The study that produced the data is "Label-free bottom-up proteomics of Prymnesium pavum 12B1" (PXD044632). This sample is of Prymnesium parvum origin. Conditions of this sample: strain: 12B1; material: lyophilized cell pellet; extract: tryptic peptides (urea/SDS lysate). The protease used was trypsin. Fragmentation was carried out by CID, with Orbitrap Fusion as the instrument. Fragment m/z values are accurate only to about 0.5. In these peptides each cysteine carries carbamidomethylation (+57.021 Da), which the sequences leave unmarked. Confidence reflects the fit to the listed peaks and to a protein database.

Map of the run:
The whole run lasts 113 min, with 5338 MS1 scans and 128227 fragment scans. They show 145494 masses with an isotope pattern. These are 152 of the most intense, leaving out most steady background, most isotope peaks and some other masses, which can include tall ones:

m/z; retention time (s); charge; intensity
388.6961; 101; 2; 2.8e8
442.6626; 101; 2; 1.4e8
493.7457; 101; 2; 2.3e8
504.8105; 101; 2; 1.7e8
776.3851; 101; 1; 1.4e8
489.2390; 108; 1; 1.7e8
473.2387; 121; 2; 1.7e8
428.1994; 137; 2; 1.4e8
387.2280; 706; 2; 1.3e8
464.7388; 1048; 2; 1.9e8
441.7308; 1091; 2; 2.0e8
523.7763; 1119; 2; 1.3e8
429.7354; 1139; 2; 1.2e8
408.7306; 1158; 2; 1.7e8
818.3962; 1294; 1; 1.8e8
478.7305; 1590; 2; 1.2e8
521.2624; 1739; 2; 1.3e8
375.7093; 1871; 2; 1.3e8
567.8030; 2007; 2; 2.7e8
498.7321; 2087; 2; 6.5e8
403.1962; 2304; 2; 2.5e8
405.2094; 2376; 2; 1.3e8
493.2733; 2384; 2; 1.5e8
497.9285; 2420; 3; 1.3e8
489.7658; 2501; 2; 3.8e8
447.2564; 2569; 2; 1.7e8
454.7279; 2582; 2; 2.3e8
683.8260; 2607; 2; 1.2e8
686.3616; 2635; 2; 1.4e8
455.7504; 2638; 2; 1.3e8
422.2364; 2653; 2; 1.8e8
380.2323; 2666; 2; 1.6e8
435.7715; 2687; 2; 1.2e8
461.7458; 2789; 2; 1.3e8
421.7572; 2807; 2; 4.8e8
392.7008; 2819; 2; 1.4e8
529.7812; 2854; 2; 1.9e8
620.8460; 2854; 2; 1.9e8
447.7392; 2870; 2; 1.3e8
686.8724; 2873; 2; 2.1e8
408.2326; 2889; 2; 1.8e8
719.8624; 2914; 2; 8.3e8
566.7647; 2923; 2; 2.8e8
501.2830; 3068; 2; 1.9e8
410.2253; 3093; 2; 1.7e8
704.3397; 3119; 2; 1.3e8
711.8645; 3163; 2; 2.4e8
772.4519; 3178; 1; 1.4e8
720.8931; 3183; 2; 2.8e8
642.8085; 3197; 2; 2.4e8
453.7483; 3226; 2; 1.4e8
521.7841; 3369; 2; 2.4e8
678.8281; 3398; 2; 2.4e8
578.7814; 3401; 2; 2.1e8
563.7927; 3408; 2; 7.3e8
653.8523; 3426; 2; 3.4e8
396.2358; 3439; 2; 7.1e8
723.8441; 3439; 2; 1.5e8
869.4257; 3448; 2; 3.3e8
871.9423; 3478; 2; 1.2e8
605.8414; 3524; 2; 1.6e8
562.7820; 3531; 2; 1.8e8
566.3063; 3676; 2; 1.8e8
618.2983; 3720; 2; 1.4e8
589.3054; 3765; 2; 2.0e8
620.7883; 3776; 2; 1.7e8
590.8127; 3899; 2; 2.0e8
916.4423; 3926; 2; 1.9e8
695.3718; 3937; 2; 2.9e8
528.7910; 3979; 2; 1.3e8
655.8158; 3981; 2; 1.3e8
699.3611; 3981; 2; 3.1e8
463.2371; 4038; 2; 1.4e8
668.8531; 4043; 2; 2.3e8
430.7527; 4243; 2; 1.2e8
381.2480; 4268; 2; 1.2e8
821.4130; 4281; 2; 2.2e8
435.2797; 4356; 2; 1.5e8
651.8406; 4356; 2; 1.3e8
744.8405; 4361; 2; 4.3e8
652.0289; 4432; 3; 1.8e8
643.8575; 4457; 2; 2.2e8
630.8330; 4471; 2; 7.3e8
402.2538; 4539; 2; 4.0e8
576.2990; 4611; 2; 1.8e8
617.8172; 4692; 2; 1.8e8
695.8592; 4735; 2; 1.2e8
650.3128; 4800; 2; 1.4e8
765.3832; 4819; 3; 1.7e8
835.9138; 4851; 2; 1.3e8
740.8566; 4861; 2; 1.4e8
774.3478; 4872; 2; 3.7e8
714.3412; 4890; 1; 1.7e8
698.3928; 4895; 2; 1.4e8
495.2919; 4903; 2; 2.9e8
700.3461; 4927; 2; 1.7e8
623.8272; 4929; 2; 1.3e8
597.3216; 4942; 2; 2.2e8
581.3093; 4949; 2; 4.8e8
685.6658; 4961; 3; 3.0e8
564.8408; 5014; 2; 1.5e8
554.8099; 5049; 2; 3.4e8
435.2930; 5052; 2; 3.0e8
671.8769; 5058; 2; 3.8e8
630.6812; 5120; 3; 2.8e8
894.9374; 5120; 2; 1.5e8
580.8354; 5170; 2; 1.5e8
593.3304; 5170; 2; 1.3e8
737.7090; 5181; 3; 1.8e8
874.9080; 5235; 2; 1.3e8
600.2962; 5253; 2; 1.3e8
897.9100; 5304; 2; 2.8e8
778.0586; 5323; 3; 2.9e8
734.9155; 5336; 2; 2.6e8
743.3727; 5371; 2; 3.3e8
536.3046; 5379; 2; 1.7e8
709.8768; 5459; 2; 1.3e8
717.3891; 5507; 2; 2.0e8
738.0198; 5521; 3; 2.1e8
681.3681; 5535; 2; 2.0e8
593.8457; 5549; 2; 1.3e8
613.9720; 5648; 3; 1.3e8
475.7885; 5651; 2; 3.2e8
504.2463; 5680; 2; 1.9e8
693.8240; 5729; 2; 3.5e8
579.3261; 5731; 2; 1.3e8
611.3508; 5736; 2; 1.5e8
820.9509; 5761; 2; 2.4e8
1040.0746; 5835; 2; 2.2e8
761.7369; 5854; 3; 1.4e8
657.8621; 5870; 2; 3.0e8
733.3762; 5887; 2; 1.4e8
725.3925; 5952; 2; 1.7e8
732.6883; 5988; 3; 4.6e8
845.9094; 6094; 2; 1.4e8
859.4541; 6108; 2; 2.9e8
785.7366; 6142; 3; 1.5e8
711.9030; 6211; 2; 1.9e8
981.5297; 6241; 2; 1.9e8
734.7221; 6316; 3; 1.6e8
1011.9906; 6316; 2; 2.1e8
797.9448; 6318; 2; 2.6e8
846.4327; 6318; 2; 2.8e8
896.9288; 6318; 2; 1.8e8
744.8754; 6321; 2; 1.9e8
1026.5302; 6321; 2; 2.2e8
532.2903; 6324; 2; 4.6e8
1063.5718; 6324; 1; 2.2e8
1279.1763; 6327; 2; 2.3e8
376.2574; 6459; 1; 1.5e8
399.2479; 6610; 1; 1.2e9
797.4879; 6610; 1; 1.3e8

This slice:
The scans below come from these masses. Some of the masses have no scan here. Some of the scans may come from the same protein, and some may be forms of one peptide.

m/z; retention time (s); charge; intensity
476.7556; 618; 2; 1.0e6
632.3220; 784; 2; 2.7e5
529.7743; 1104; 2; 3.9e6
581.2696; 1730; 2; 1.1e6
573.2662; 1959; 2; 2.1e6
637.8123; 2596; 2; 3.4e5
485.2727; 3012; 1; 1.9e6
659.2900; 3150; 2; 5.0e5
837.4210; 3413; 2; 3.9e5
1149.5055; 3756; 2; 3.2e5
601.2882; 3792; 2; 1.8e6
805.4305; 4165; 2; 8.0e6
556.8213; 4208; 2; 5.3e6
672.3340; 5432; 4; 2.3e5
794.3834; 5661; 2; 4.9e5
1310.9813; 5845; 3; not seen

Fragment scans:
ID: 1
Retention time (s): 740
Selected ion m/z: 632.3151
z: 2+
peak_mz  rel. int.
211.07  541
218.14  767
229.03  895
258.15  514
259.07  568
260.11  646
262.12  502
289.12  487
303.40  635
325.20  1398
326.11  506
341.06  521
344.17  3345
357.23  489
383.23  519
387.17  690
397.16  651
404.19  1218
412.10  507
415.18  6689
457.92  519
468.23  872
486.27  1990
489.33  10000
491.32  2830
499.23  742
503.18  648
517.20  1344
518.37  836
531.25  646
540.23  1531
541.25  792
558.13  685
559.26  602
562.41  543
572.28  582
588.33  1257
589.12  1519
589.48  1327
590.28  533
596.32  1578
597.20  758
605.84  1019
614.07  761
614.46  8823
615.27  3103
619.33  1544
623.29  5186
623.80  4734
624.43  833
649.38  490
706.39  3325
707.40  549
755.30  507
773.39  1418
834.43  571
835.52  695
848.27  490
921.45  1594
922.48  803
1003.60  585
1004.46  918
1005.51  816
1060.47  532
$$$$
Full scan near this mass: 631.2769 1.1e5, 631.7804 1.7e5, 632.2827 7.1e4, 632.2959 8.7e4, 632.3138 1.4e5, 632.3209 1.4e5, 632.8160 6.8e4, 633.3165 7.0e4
Peak annotations: b4-H2O = 325.20; y3-NH3 = 387.17; y3 = 404.19; y4 = 491.32; y11++ or b6-H2O = 540.23; y5 = 562.41; y6 = 619.33; precursor-H2O++ = 623.29; y7 = 706.39; y7 isotope = 707.40; b9-H2O = 755.30; b9 = 773.39; y8 = 834.43; y9 = 921.45; y9 isotope = 922.48
Top hit: LASASQSGASTQR, probability 0.99
Protein: Sideroflexin (AB1Y20_009219, A0AB34K1H8)

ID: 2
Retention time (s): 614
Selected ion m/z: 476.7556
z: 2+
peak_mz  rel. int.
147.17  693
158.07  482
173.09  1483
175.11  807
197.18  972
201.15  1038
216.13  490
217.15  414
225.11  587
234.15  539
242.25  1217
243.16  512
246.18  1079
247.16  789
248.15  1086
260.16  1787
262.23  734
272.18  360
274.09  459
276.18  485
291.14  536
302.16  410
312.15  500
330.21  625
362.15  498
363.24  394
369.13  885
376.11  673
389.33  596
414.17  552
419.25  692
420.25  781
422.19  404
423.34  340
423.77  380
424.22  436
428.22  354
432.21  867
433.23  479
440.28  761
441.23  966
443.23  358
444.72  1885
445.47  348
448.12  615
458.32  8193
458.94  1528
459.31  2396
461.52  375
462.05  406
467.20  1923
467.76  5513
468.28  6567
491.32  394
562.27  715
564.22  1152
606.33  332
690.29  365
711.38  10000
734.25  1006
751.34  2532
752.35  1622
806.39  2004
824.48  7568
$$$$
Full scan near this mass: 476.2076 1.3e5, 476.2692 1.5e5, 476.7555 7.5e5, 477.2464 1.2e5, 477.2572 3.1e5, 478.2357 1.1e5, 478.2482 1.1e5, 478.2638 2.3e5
Peak annotations: y1 = 147.17; b2-NH3 = 225.11; b2 = 242.25; y2 = 262.23; y3-NH3 = 302.16; b3 = 389.33; precursor-H2O++ = 467.76; y6 = 564.22; y7 = 711.38; b8 = 806.39; y8 = 824.48
Top hit: KIFTSGGDK, probability 0.99
Protein: cystathionine gamma-lyase (AB1Y20_014400, A0AB34IG40)

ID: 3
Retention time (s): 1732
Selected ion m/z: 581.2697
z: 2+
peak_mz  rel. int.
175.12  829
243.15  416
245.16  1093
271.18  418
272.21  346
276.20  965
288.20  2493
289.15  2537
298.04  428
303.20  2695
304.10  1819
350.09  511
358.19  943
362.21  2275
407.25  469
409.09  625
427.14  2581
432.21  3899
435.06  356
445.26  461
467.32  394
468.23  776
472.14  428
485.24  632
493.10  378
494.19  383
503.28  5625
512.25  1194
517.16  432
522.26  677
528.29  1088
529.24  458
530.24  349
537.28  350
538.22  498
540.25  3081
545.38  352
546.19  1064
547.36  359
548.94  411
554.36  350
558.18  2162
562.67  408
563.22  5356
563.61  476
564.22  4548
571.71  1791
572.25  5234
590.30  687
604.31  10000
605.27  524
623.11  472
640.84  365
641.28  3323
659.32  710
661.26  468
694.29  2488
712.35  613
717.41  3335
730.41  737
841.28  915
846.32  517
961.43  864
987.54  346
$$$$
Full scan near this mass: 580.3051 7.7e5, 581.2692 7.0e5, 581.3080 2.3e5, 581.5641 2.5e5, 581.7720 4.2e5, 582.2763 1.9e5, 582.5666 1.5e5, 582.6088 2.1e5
Peak annotations: y1 = 175.12; a3 = 288.20; b3-H2O = 298.04; y2 = 303.20; b4-H2O = 427.14; y3 = 432.21; b4 = 445.26; y4-H2O = 485.24; y4 = 503.28; b5-H2O = 540.25; b5 = 558.18; precursor-H2O++ = 572.25; y5 = 604.31; y5 isotope = 605.27; b6-H2O = 641.28; b6 = 659.32; b7-H2O = 712.35; y6 = 717.41; b7 = 730.41; b8-H2O = 841.28; y8 = 961.43; b9 = 987.54
Top hit: EADELTAEQR, probability 0.99
Protein: Transient receptor potential cation channel subfamily M member 2 (AB1Y20_012645, A0AB34IJ05)

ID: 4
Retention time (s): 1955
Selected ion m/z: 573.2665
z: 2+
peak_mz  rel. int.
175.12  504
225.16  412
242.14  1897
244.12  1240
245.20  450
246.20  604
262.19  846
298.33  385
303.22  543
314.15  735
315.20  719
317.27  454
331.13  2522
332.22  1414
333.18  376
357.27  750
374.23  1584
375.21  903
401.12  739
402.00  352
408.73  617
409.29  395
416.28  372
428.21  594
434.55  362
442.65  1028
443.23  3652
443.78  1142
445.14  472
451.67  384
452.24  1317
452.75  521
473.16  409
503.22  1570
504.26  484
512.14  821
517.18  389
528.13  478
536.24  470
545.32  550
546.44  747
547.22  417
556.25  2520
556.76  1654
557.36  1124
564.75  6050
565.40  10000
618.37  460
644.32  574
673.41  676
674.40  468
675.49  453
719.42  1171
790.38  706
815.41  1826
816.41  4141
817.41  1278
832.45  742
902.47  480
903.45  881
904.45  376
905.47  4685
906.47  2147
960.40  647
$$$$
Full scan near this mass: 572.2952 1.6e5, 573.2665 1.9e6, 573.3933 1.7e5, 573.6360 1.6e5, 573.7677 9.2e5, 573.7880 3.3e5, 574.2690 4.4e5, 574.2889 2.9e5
Peak annotations: y1 = 175.12; b2 = 244.12; y2 = 246.20; a3 = 303.22; y3 = 317.27; b3 = 331.13; y4-NH3 = 357.27; y4 = 374.23; b4 = 428.21; y5 = 503.22; y5 isotope = 504.26; precursor-H2O++ = 564.75; y8 = 815.41; y9 = 902.47
Top hit: WGSPTNEGAAR, probability 0.99
Protein: cystathionine gamma-lyase (AB1Y20_014400, A0AB34IG40)

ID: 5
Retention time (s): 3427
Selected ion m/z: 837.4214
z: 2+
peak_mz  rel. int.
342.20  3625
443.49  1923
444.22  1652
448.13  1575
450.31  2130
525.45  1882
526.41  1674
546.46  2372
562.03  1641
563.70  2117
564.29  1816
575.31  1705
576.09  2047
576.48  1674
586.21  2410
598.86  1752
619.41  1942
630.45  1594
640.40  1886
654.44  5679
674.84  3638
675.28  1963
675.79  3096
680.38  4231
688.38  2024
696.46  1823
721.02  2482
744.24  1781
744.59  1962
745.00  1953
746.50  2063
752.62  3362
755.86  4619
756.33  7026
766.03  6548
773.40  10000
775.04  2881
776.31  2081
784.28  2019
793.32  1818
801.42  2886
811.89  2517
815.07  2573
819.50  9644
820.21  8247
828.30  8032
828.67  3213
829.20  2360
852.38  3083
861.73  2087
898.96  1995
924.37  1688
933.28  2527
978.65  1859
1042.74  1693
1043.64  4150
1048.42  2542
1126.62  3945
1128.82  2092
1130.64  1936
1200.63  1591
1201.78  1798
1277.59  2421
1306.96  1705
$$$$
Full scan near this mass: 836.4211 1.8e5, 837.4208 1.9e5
Peak annotations: y6 = 546.46; y13++ = 575.31; y8 = 688.38; precursor-H2O++ = 828.67; y11 = 933.28; y12 = 1048.42; y14 = 1277.59
Top hit: VPTVQTDSSAAAAAATGR, probability 0.90
Protein: Kringle domain-containing protein (AB1Y20_002397, A0AB34JAS6)

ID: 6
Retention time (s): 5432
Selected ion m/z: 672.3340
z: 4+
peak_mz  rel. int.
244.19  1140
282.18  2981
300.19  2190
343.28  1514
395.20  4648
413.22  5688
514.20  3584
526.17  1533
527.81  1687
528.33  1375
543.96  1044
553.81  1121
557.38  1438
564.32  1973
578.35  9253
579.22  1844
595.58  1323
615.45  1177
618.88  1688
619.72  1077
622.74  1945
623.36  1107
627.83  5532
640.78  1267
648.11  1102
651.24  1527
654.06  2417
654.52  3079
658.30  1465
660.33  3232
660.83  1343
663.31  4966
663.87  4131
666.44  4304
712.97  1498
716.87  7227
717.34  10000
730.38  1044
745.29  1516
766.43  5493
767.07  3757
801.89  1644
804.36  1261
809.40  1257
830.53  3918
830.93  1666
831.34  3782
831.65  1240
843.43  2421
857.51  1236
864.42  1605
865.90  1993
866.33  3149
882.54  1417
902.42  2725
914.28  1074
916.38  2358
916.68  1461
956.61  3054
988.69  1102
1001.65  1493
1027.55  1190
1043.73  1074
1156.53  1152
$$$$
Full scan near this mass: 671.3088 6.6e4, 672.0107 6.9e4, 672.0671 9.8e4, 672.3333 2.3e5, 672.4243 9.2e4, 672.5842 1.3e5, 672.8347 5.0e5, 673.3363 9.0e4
Peak annotations: b10++ = 514.20; b5 = 528.33; b12++ = 578.35; b6 or y18+++ = 615.45; b13-H2O++ = 618.88; b13++ = 627.83; y12++ = 666.44; b15-H2O++ = 712.97; y13++ = 717.34; b7 = 730.38; y14++ = 766.43; y15++ = 801.89; y24+++ = 804.36; y16++ = 830.53; b8 = 843.43; y17++ = 866.33; b9 = 956.61; b10 = 1027.55; y9 = 1043.73
Top hit: YIGGHSDILAGAVTSNSPEFMHAIAK, probability 0.99
Protein: cystathionine gamma-lyase (AB1Y20_014400, A0AB34IG40)

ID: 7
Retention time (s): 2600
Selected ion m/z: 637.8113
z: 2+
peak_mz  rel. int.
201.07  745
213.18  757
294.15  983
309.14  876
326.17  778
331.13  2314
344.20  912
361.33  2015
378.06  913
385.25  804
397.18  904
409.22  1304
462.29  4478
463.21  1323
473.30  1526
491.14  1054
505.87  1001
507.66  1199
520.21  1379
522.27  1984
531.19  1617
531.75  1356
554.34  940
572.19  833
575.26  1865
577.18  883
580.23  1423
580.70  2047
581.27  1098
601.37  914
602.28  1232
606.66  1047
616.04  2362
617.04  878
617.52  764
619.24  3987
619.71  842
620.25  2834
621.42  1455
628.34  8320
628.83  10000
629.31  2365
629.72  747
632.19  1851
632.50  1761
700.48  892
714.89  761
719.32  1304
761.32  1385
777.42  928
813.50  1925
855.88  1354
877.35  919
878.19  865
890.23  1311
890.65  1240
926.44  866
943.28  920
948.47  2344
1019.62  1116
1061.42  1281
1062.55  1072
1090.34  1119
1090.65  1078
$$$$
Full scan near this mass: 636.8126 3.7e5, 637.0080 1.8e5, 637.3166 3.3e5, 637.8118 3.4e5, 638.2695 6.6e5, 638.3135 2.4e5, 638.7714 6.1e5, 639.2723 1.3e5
Peak annotations: y3-NH3 = 344.20; y3 = 361.33; b4 = 385.25; y4 = 462.29; y4 isotope = 463.21; y5 = 575.26; precursor-H2O++ = 628.83; y6 = 632.19; b7 = 700.48; y7 = 761.32; b8 = 813.50; y8 = 890.65; y9 = 1019.62; y10 = 1090.65
Top hit: LAAEEEGITGER, probability 0.99
Protein: Transient receptor potential cation channel subfamily M member 2 (AB1Y20_012645, A0AB34IJ05)

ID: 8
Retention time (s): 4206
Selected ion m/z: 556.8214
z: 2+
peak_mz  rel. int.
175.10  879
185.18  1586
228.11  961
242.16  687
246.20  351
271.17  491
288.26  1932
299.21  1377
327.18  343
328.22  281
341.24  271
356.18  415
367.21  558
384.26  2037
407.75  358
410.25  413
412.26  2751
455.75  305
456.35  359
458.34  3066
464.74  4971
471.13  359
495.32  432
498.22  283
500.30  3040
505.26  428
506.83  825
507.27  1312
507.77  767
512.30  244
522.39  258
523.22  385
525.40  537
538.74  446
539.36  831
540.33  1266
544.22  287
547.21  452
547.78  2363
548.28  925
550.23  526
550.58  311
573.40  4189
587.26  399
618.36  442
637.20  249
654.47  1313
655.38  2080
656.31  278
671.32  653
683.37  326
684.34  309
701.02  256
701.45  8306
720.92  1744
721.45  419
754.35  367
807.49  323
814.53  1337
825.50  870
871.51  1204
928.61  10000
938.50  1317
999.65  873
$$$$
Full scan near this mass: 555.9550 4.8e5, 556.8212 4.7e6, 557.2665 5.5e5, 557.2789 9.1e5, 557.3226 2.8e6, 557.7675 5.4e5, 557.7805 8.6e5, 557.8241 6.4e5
Peak annotations: y1 = 175.10; b2 = 185.18; b3 = 242.16; y2 = 288.26; b4 = 299.21; y3-NH3 or a5 = 384.26; y7++ = 407.75; b5 = 412.26; y4 = 458.34; y9++ = 464.74; y10++ = 500.30; b6-H2O = 522.39; b6 = 540.33; precursor-H2O++ = 547.78; y5 = 573.40; b7 = 655.38; b7 isotope = 656.31; y6-H2O = 683.37; y6 = 701.45; b9-H2O = 807.49; y7 = 814.53; b9 = 825.50; y8 = 871.51; y9 = 928.61; b10 = 938.50; y10 = 999.65
Top hit: LAGGLQDGLIR, probability 0.99
Protein: cystathionine gamma-lyase (AB1Y20_014400, A0AB34IG40)

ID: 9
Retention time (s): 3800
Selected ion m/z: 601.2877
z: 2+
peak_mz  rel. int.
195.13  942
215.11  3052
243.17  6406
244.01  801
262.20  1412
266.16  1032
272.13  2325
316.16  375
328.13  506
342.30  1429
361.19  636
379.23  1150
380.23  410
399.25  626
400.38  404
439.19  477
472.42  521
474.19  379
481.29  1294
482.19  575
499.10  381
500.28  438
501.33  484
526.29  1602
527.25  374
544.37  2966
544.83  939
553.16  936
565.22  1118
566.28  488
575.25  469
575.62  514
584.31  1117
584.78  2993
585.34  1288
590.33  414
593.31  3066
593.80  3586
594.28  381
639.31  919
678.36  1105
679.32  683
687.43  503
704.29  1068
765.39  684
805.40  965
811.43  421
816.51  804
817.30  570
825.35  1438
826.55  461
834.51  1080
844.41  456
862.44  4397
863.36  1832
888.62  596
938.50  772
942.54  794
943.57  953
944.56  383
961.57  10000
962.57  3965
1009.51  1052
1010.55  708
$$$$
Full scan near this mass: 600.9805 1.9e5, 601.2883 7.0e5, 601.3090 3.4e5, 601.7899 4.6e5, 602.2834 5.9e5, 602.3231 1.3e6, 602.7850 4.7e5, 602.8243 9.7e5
Peak annotations: no assignments
Top hit: not identified

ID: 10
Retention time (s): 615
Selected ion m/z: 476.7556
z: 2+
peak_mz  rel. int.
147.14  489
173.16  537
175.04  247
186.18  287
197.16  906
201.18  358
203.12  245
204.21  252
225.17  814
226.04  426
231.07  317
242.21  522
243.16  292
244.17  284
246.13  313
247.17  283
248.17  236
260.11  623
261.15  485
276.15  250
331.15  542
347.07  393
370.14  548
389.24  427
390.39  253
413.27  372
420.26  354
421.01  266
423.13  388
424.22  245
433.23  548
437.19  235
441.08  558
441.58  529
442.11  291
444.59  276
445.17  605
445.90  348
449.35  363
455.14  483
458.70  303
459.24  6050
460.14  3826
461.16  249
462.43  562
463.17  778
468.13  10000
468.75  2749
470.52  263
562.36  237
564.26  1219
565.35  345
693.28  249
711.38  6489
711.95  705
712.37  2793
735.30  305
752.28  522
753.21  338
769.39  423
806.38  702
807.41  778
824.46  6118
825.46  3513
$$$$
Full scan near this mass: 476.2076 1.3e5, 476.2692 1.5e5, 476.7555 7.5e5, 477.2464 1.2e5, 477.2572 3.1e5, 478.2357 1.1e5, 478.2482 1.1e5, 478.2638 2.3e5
The same precursor as scan 2 and at about the same time. Shared peaks include that scan's b2, b3, y1, y6, y7 and y8.
Peak annotations: y1 = 147.14; b2-NH3 = 225.17; b2 = 242.21; b3 = 389.24; y5-H2O = 445.17; y5 = 463.17; precursor-H2O++ = 468.13; y6 = 564.26; y6 isotope = 565.35; y7 = 711.38; y8-NH3 = 807.41; y8 = 824.46; y8 isotope = 825.46
Top hit: KIFTSGGDK, probability 0.95
Protein: cystathionine gamma-lyase (AB1Y20_014400, A0AB34IG40)

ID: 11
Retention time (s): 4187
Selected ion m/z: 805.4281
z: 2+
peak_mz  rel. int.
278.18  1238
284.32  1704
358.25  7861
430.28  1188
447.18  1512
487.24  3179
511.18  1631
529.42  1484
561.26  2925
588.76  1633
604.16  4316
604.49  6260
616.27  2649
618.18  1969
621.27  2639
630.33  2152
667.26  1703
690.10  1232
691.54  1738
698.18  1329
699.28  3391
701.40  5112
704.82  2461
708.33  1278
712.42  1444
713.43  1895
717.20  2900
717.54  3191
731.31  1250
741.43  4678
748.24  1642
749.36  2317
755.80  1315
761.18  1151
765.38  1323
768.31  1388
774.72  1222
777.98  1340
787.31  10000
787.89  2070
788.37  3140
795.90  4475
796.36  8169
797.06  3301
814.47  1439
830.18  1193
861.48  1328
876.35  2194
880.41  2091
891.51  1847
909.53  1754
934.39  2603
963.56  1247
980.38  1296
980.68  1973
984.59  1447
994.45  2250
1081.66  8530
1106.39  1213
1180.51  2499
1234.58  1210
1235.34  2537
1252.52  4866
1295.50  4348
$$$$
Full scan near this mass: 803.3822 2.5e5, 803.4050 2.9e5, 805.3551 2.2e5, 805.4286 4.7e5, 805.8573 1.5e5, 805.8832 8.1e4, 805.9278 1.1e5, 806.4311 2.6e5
Peak annotations: b6-H2O = 511.18; b6 = 529.42; y6 = 630.33; y7 = 701.40; y15++ = 741.43; y8 = 814.47; b10-H2O = 891.51; b10 = 909.53; b11-NH3 = 963.56; b11 = 980.68; y10 = 984.59; y11 = 1081.66
Top hit: AGGTNQPGILAPSDALK, probability 0.90
Protein: Transient receptor potential cation channel subfamily M member 2 (AB1Y20_012645, A0AB34IJ05)

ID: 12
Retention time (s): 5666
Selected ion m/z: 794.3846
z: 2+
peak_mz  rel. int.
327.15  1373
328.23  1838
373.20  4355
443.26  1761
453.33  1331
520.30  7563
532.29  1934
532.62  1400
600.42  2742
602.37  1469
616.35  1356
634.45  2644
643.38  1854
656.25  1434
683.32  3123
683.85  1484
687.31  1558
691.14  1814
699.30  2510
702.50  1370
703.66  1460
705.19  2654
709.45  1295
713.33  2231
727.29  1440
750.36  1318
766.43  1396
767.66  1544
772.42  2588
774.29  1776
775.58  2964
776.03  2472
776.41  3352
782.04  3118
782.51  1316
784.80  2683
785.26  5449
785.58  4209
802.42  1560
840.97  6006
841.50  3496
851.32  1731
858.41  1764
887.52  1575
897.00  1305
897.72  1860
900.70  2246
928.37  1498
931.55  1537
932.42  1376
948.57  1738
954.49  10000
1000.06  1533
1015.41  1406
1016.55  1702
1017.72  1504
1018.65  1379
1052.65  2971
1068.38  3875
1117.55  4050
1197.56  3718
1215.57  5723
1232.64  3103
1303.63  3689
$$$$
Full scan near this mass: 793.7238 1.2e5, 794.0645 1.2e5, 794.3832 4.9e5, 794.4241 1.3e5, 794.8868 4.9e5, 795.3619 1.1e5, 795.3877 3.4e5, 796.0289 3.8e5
Peak annotations: a5 = 328.23; y3 = 373.20; a6 = 443.26; y4 = 520.30; b7-H2O = 616.35; y5 = 683.32; b9-H2O = 774.29; precursor-H2O++ = 785.26; b10-H2O = 887.52; y8 = 954.49; b11 = 1068.38; y9 = 1117.55; b12-H2O = 1197.56; b12 = 1215.57; y10 = 1232.64; y11 = 1303.63
Top hit: GGGLADYGTLYFPEK, probability 0.99
Protein: Transient receptor potential cation channel subfamily M member 2 (AB1Y20_012645, A0AB34IJ05)

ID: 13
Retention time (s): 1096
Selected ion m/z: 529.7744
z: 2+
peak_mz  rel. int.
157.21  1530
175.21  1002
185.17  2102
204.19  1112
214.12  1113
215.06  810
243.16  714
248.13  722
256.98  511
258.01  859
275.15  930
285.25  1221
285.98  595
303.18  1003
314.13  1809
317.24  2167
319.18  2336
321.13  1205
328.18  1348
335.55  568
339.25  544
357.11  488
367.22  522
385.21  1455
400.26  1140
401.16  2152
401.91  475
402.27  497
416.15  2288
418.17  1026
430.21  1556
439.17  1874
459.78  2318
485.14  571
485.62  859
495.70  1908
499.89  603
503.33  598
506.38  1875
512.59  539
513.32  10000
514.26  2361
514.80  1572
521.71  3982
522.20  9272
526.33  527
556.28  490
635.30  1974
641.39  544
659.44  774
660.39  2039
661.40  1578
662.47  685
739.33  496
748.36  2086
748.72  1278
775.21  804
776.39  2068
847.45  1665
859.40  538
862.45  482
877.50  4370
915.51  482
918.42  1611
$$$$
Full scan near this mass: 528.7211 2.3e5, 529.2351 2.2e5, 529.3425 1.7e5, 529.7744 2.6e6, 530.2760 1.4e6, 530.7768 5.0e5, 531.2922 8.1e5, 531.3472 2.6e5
Peak annotations: no assignments
Top hit: no confident match

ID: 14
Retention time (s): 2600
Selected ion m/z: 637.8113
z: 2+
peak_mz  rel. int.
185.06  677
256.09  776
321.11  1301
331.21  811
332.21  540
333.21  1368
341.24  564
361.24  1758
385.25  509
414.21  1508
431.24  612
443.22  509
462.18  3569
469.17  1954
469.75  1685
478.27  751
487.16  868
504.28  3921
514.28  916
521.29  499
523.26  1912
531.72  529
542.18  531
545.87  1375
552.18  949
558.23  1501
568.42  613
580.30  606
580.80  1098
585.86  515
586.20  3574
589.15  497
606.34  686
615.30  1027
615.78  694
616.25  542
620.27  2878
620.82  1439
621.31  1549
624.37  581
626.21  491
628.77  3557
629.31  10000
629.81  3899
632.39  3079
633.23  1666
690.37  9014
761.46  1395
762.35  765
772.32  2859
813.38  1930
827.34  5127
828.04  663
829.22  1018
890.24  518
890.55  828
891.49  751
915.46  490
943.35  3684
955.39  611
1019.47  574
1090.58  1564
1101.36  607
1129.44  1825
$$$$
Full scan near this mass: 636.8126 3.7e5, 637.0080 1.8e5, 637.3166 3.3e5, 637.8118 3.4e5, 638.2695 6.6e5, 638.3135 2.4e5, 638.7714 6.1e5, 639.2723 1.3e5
Same precursor as scan 7 and at about the same time. Recurring here: scan 7's b8, y3, y4, y6, y7, y8, y9 and y10.
Peak annotations: b2 = 185.06; b3 = 256.09; y3 = 361.24; b4 = 385.25; y4 = 462.18; b5 = 514.28; y10++ = 545.87; a6 or y6-NH3 = 615.30; precursor-H2O++ = 628.77; y6 = 632.39; y6 isotope = 633.23; y7 = 761.46; y7 isotope = 762.35; b8 = 813.38; y8 = 890.55; y9 = 1019.47; y10 = 1090.58
Top hit: LAAEEEGITGER, probability 0.99
Protein: Transient receptor potential cation channel subfamily M member 2 (AB1Y20_012645, A0AB34IJ05)

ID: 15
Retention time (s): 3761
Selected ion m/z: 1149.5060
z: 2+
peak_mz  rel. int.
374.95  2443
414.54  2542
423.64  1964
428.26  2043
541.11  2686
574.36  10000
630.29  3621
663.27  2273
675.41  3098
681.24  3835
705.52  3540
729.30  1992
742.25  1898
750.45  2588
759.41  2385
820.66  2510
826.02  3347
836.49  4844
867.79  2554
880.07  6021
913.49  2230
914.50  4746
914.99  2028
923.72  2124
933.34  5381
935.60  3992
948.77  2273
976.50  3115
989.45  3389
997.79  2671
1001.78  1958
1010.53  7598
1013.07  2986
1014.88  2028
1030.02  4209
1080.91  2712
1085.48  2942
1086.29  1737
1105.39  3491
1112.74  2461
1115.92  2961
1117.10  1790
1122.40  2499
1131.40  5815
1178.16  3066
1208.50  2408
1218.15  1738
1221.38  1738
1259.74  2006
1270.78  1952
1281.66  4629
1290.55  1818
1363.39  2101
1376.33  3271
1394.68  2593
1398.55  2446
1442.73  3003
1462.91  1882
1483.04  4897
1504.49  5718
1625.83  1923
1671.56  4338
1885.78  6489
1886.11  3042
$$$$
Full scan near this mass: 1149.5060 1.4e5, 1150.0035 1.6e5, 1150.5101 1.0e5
Peak annotations: y5 = 574.36; b7 = 836.49; b8 = 935.60; b11 = 1208.50; y13 = 1363.39; b13 = 1394.68; y14 = 1462.91; y15 = 1625.83; y17 = 1885.78
Top hit: AQVNPYYVDASADDSQPTDNK, probability 0.90
Protein: Transient receptor potential cation channel subfamily M member 2 (AB1Y20_012645, A0AB34IJ05)

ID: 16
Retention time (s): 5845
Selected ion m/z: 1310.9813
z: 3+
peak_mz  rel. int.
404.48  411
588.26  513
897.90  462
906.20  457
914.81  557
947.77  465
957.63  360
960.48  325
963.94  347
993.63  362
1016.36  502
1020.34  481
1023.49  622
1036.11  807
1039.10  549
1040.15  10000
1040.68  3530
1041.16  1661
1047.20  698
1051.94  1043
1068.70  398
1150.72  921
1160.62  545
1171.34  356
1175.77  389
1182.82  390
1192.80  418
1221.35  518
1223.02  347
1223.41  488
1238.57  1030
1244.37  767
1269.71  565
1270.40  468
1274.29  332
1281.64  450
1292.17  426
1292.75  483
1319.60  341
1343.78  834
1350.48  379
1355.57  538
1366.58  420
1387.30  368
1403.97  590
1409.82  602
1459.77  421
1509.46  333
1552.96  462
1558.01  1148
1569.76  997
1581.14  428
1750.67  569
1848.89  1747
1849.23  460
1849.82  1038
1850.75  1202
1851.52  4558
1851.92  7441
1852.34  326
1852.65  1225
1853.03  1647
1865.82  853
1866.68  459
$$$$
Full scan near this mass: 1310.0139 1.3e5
Peak annotations: no assignments
Top hit: not identified

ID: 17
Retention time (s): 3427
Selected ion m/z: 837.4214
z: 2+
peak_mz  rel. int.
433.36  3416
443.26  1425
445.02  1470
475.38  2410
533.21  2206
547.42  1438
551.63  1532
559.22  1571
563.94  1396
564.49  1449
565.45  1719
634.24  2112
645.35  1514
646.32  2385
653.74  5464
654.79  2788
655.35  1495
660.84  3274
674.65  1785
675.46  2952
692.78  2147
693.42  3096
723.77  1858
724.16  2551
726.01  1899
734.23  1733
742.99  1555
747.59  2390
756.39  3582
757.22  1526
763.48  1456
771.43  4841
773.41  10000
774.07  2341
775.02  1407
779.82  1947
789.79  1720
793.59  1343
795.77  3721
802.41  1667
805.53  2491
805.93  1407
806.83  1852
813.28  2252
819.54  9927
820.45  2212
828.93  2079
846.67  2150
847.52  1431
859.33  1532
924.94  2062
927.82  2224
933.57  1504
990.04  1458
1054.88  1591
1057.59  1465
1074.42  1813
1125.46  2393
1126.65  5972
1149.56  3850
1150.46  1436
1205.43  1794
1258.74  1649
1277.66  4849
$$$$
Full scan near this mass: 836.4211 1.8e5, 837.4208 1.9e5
Peak annotations: y5 = 475.38; y10 = 846.67; y10 isotope = 847.52; y11 = 933.57; b11 = 1057.59; y13 = 1149.56; y13 isotope = 1150.46; y14 = 1277.66
Top hit: VPTVQTDSSAAAAAATGR, probability 0.90
Protein: Kringle domain-containing protein (AB1Y20_002397, A0AB34JAS6)

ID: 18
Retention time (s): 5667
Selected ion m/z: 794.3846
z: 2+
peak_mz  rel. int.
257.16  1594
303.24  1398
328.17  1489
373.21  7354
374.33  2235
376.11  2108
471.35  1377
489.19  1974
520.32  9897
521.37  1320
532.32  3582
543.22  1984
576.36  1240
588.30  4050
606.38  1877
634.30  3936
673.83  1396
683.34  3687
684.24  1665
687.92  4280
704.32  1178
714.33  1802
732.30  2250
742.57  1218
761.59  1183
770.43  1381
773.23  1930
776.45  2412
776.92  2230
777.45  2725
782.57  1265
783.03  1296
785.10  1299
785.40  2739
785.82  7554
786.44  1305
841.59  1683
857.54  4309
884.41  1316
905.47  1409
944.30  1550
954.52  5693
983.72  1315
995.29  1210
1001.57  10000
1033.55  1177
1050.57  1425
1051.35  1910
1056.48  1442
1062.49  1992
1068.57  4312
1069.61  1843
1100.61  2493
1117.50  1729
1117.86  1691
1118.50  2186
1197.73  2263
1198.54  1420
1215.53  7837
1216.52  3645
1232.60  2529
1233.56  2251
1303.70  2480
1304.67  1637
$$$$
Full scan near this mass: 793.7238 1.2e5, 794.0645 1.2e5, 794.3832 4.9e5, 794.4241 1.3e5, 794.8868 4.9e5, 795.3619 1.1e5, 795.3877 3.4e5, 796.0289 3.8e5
Same precursor as scan 12 and at about the same time. Recurring here: that scan's b12, y3, y4, y5, y8, y9, y10 and y11.
Peak annotations: a4 = 257.16; a5 = 328.17; y3 = 373.21; y3 isotope = 374.33; b6 = 471.35; y4 = 520.32; y4 isotope = 521.37; b7 = 634.30; y5 = 683.34; y5 isotope = 684.24; precursor-H2O++ = 785.82; b10 = 905.47; y8 = 954.52; b11-H2O = 1050.57; b11 = 1068.57; b11 isotope = 1069.61; y9 = 1117.50; b12 = 1215.53; b12 isotope = 1216.52; y10 = 1232.60; y10 isotope = 1233.56; y11 = 1303.70; y11 isotope = 1304.67
Top hit: GGGLADYGTLYFPEK, probability 0.99
Protein: Transient receptor potential cation channel subfamily M member 2 (AB1Y20_012645, A0AB34IJ05)

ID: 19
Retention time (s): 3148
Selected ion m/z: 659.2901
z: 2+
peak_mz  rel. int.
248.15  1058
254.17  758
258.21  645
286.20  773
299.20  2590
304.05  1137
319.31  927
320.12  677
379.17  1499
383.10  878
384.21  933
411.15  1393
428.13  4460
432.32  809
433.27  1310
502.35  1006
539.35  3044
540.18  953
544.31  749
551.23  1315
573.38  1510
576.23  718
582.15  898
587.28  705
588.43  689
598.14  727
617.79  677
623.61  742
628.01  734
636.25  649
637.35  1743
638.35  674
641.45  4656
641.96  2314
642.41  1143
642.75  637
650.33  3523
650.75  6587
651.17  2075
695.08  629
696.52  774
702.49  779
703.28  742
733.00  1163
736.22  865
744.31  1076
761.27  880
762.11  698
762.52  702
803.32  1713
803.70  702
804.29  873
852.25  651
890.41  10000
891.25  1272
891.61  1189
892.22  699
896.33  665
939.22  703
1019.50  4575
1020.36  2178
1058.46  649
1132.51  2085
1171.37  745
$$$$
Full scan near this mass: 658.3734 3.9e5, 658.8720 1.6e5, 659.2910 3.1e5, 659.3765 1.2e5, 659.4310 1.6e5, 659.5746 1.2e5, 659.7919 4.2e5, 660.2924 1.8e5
Peak annotations: y2 = 248.15; b3 = 299.20; y3 = 379.17; b4-NH3 = 411.15; b4 = 428.13; y4 = 539.35; y4 isotope = 540.18; precursor-H2O++ = 650.75; b7-H2O = 761.27; y6 = 803.32; y7 = 890.41; y7 isotope = 891.25; y8 = 1019.50; y8 isotope = 1020.36; y9 = 1132.51; b10 = 1171.37
Top hit: ANLESTYCMTK, probability 0.99
Protein: Transient receptor potential cation channel subfamily M member 2 (AB1Y20_012645, A0AB34IJ05)

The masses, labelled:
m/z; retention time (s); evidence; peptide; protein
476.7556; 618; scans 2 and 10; KIFTSGGDK; cystathionine gamma-lyase (A0AB34IG40)
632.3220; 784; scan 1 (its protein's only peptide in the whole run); LASASQSGASTQR; Sideroflexin (A0AB34K1H8) (rests on one peptide)
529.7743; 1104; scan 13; unknown; -
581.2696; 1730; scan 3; EADELTAEQR; Transient receptor potential cation channel subfamily M member 2 (A0AB34IJ05)
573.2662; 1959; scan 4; WGSPTNEGAAR; cystathionine gamma-lyase (A0AB34IG40)
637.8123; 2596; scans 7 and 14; LAAEEEGITGER; Transient receptor potential cation channel subfamily M member 2 (A0AB34IJ05)
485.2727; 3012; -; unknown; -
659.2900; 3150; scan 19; ANLESTYCMTK; Transient receptor potential cation channel subfamily M member 2 (A0AB34IJ05)
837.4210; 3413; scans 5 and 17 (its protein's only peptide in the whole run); VPTVQTDSSAAAAAATGR; Kringle domain-containing protein (A0AB34JAS6) (rests on one peptide)
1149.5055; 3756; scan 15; AQVNPYYVDASADDSQPTDNK; Transient receptor potential cation channel subfamily M member 2 (A0AB34IJ05)
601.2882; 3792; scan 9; unknown; -
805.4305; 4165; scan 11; AGGTNQPGILAPSDALK; Transient receptor potential cation channel subfamily M member 2 (A0AB34IJ05)
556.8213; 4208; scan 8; LAGGLQDGLIR; cystathionine gamma-lyase (A0AB34IG40)
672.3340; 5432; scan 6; YIGGHSDILAGAVTSNSPEFMHAIAK; cystathionine gamma-lyase (A0AB34IG40)
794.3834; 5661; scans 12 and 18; GGGLADYGTLYFPEK; Transient receptor potential cation channel subfamily M member 2 (A0AB34IJ05)
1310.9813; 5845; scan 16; unknown; -

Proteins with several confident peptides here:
- Scans 2, 4, 6, 8 and 10: 4 peptides of cystathionine gamma-lyase (AB1Y20_014400, A0AB34IG40). These scans cover residues 142-152, 304-329, 396-404 and 472-482 of its 507 residues.
- Scans 3, 7, 11, 12, 14, 15, 18 and 19: 6 peptides of Transient receptor potential cation channel subfamily M member 2 (AB1Y20_012645, A0AB34IJ05). These scans cover residues 10-19, 75-89, 250-260, 729-745, 772-783 and 1117-1137 of its 1287 residues.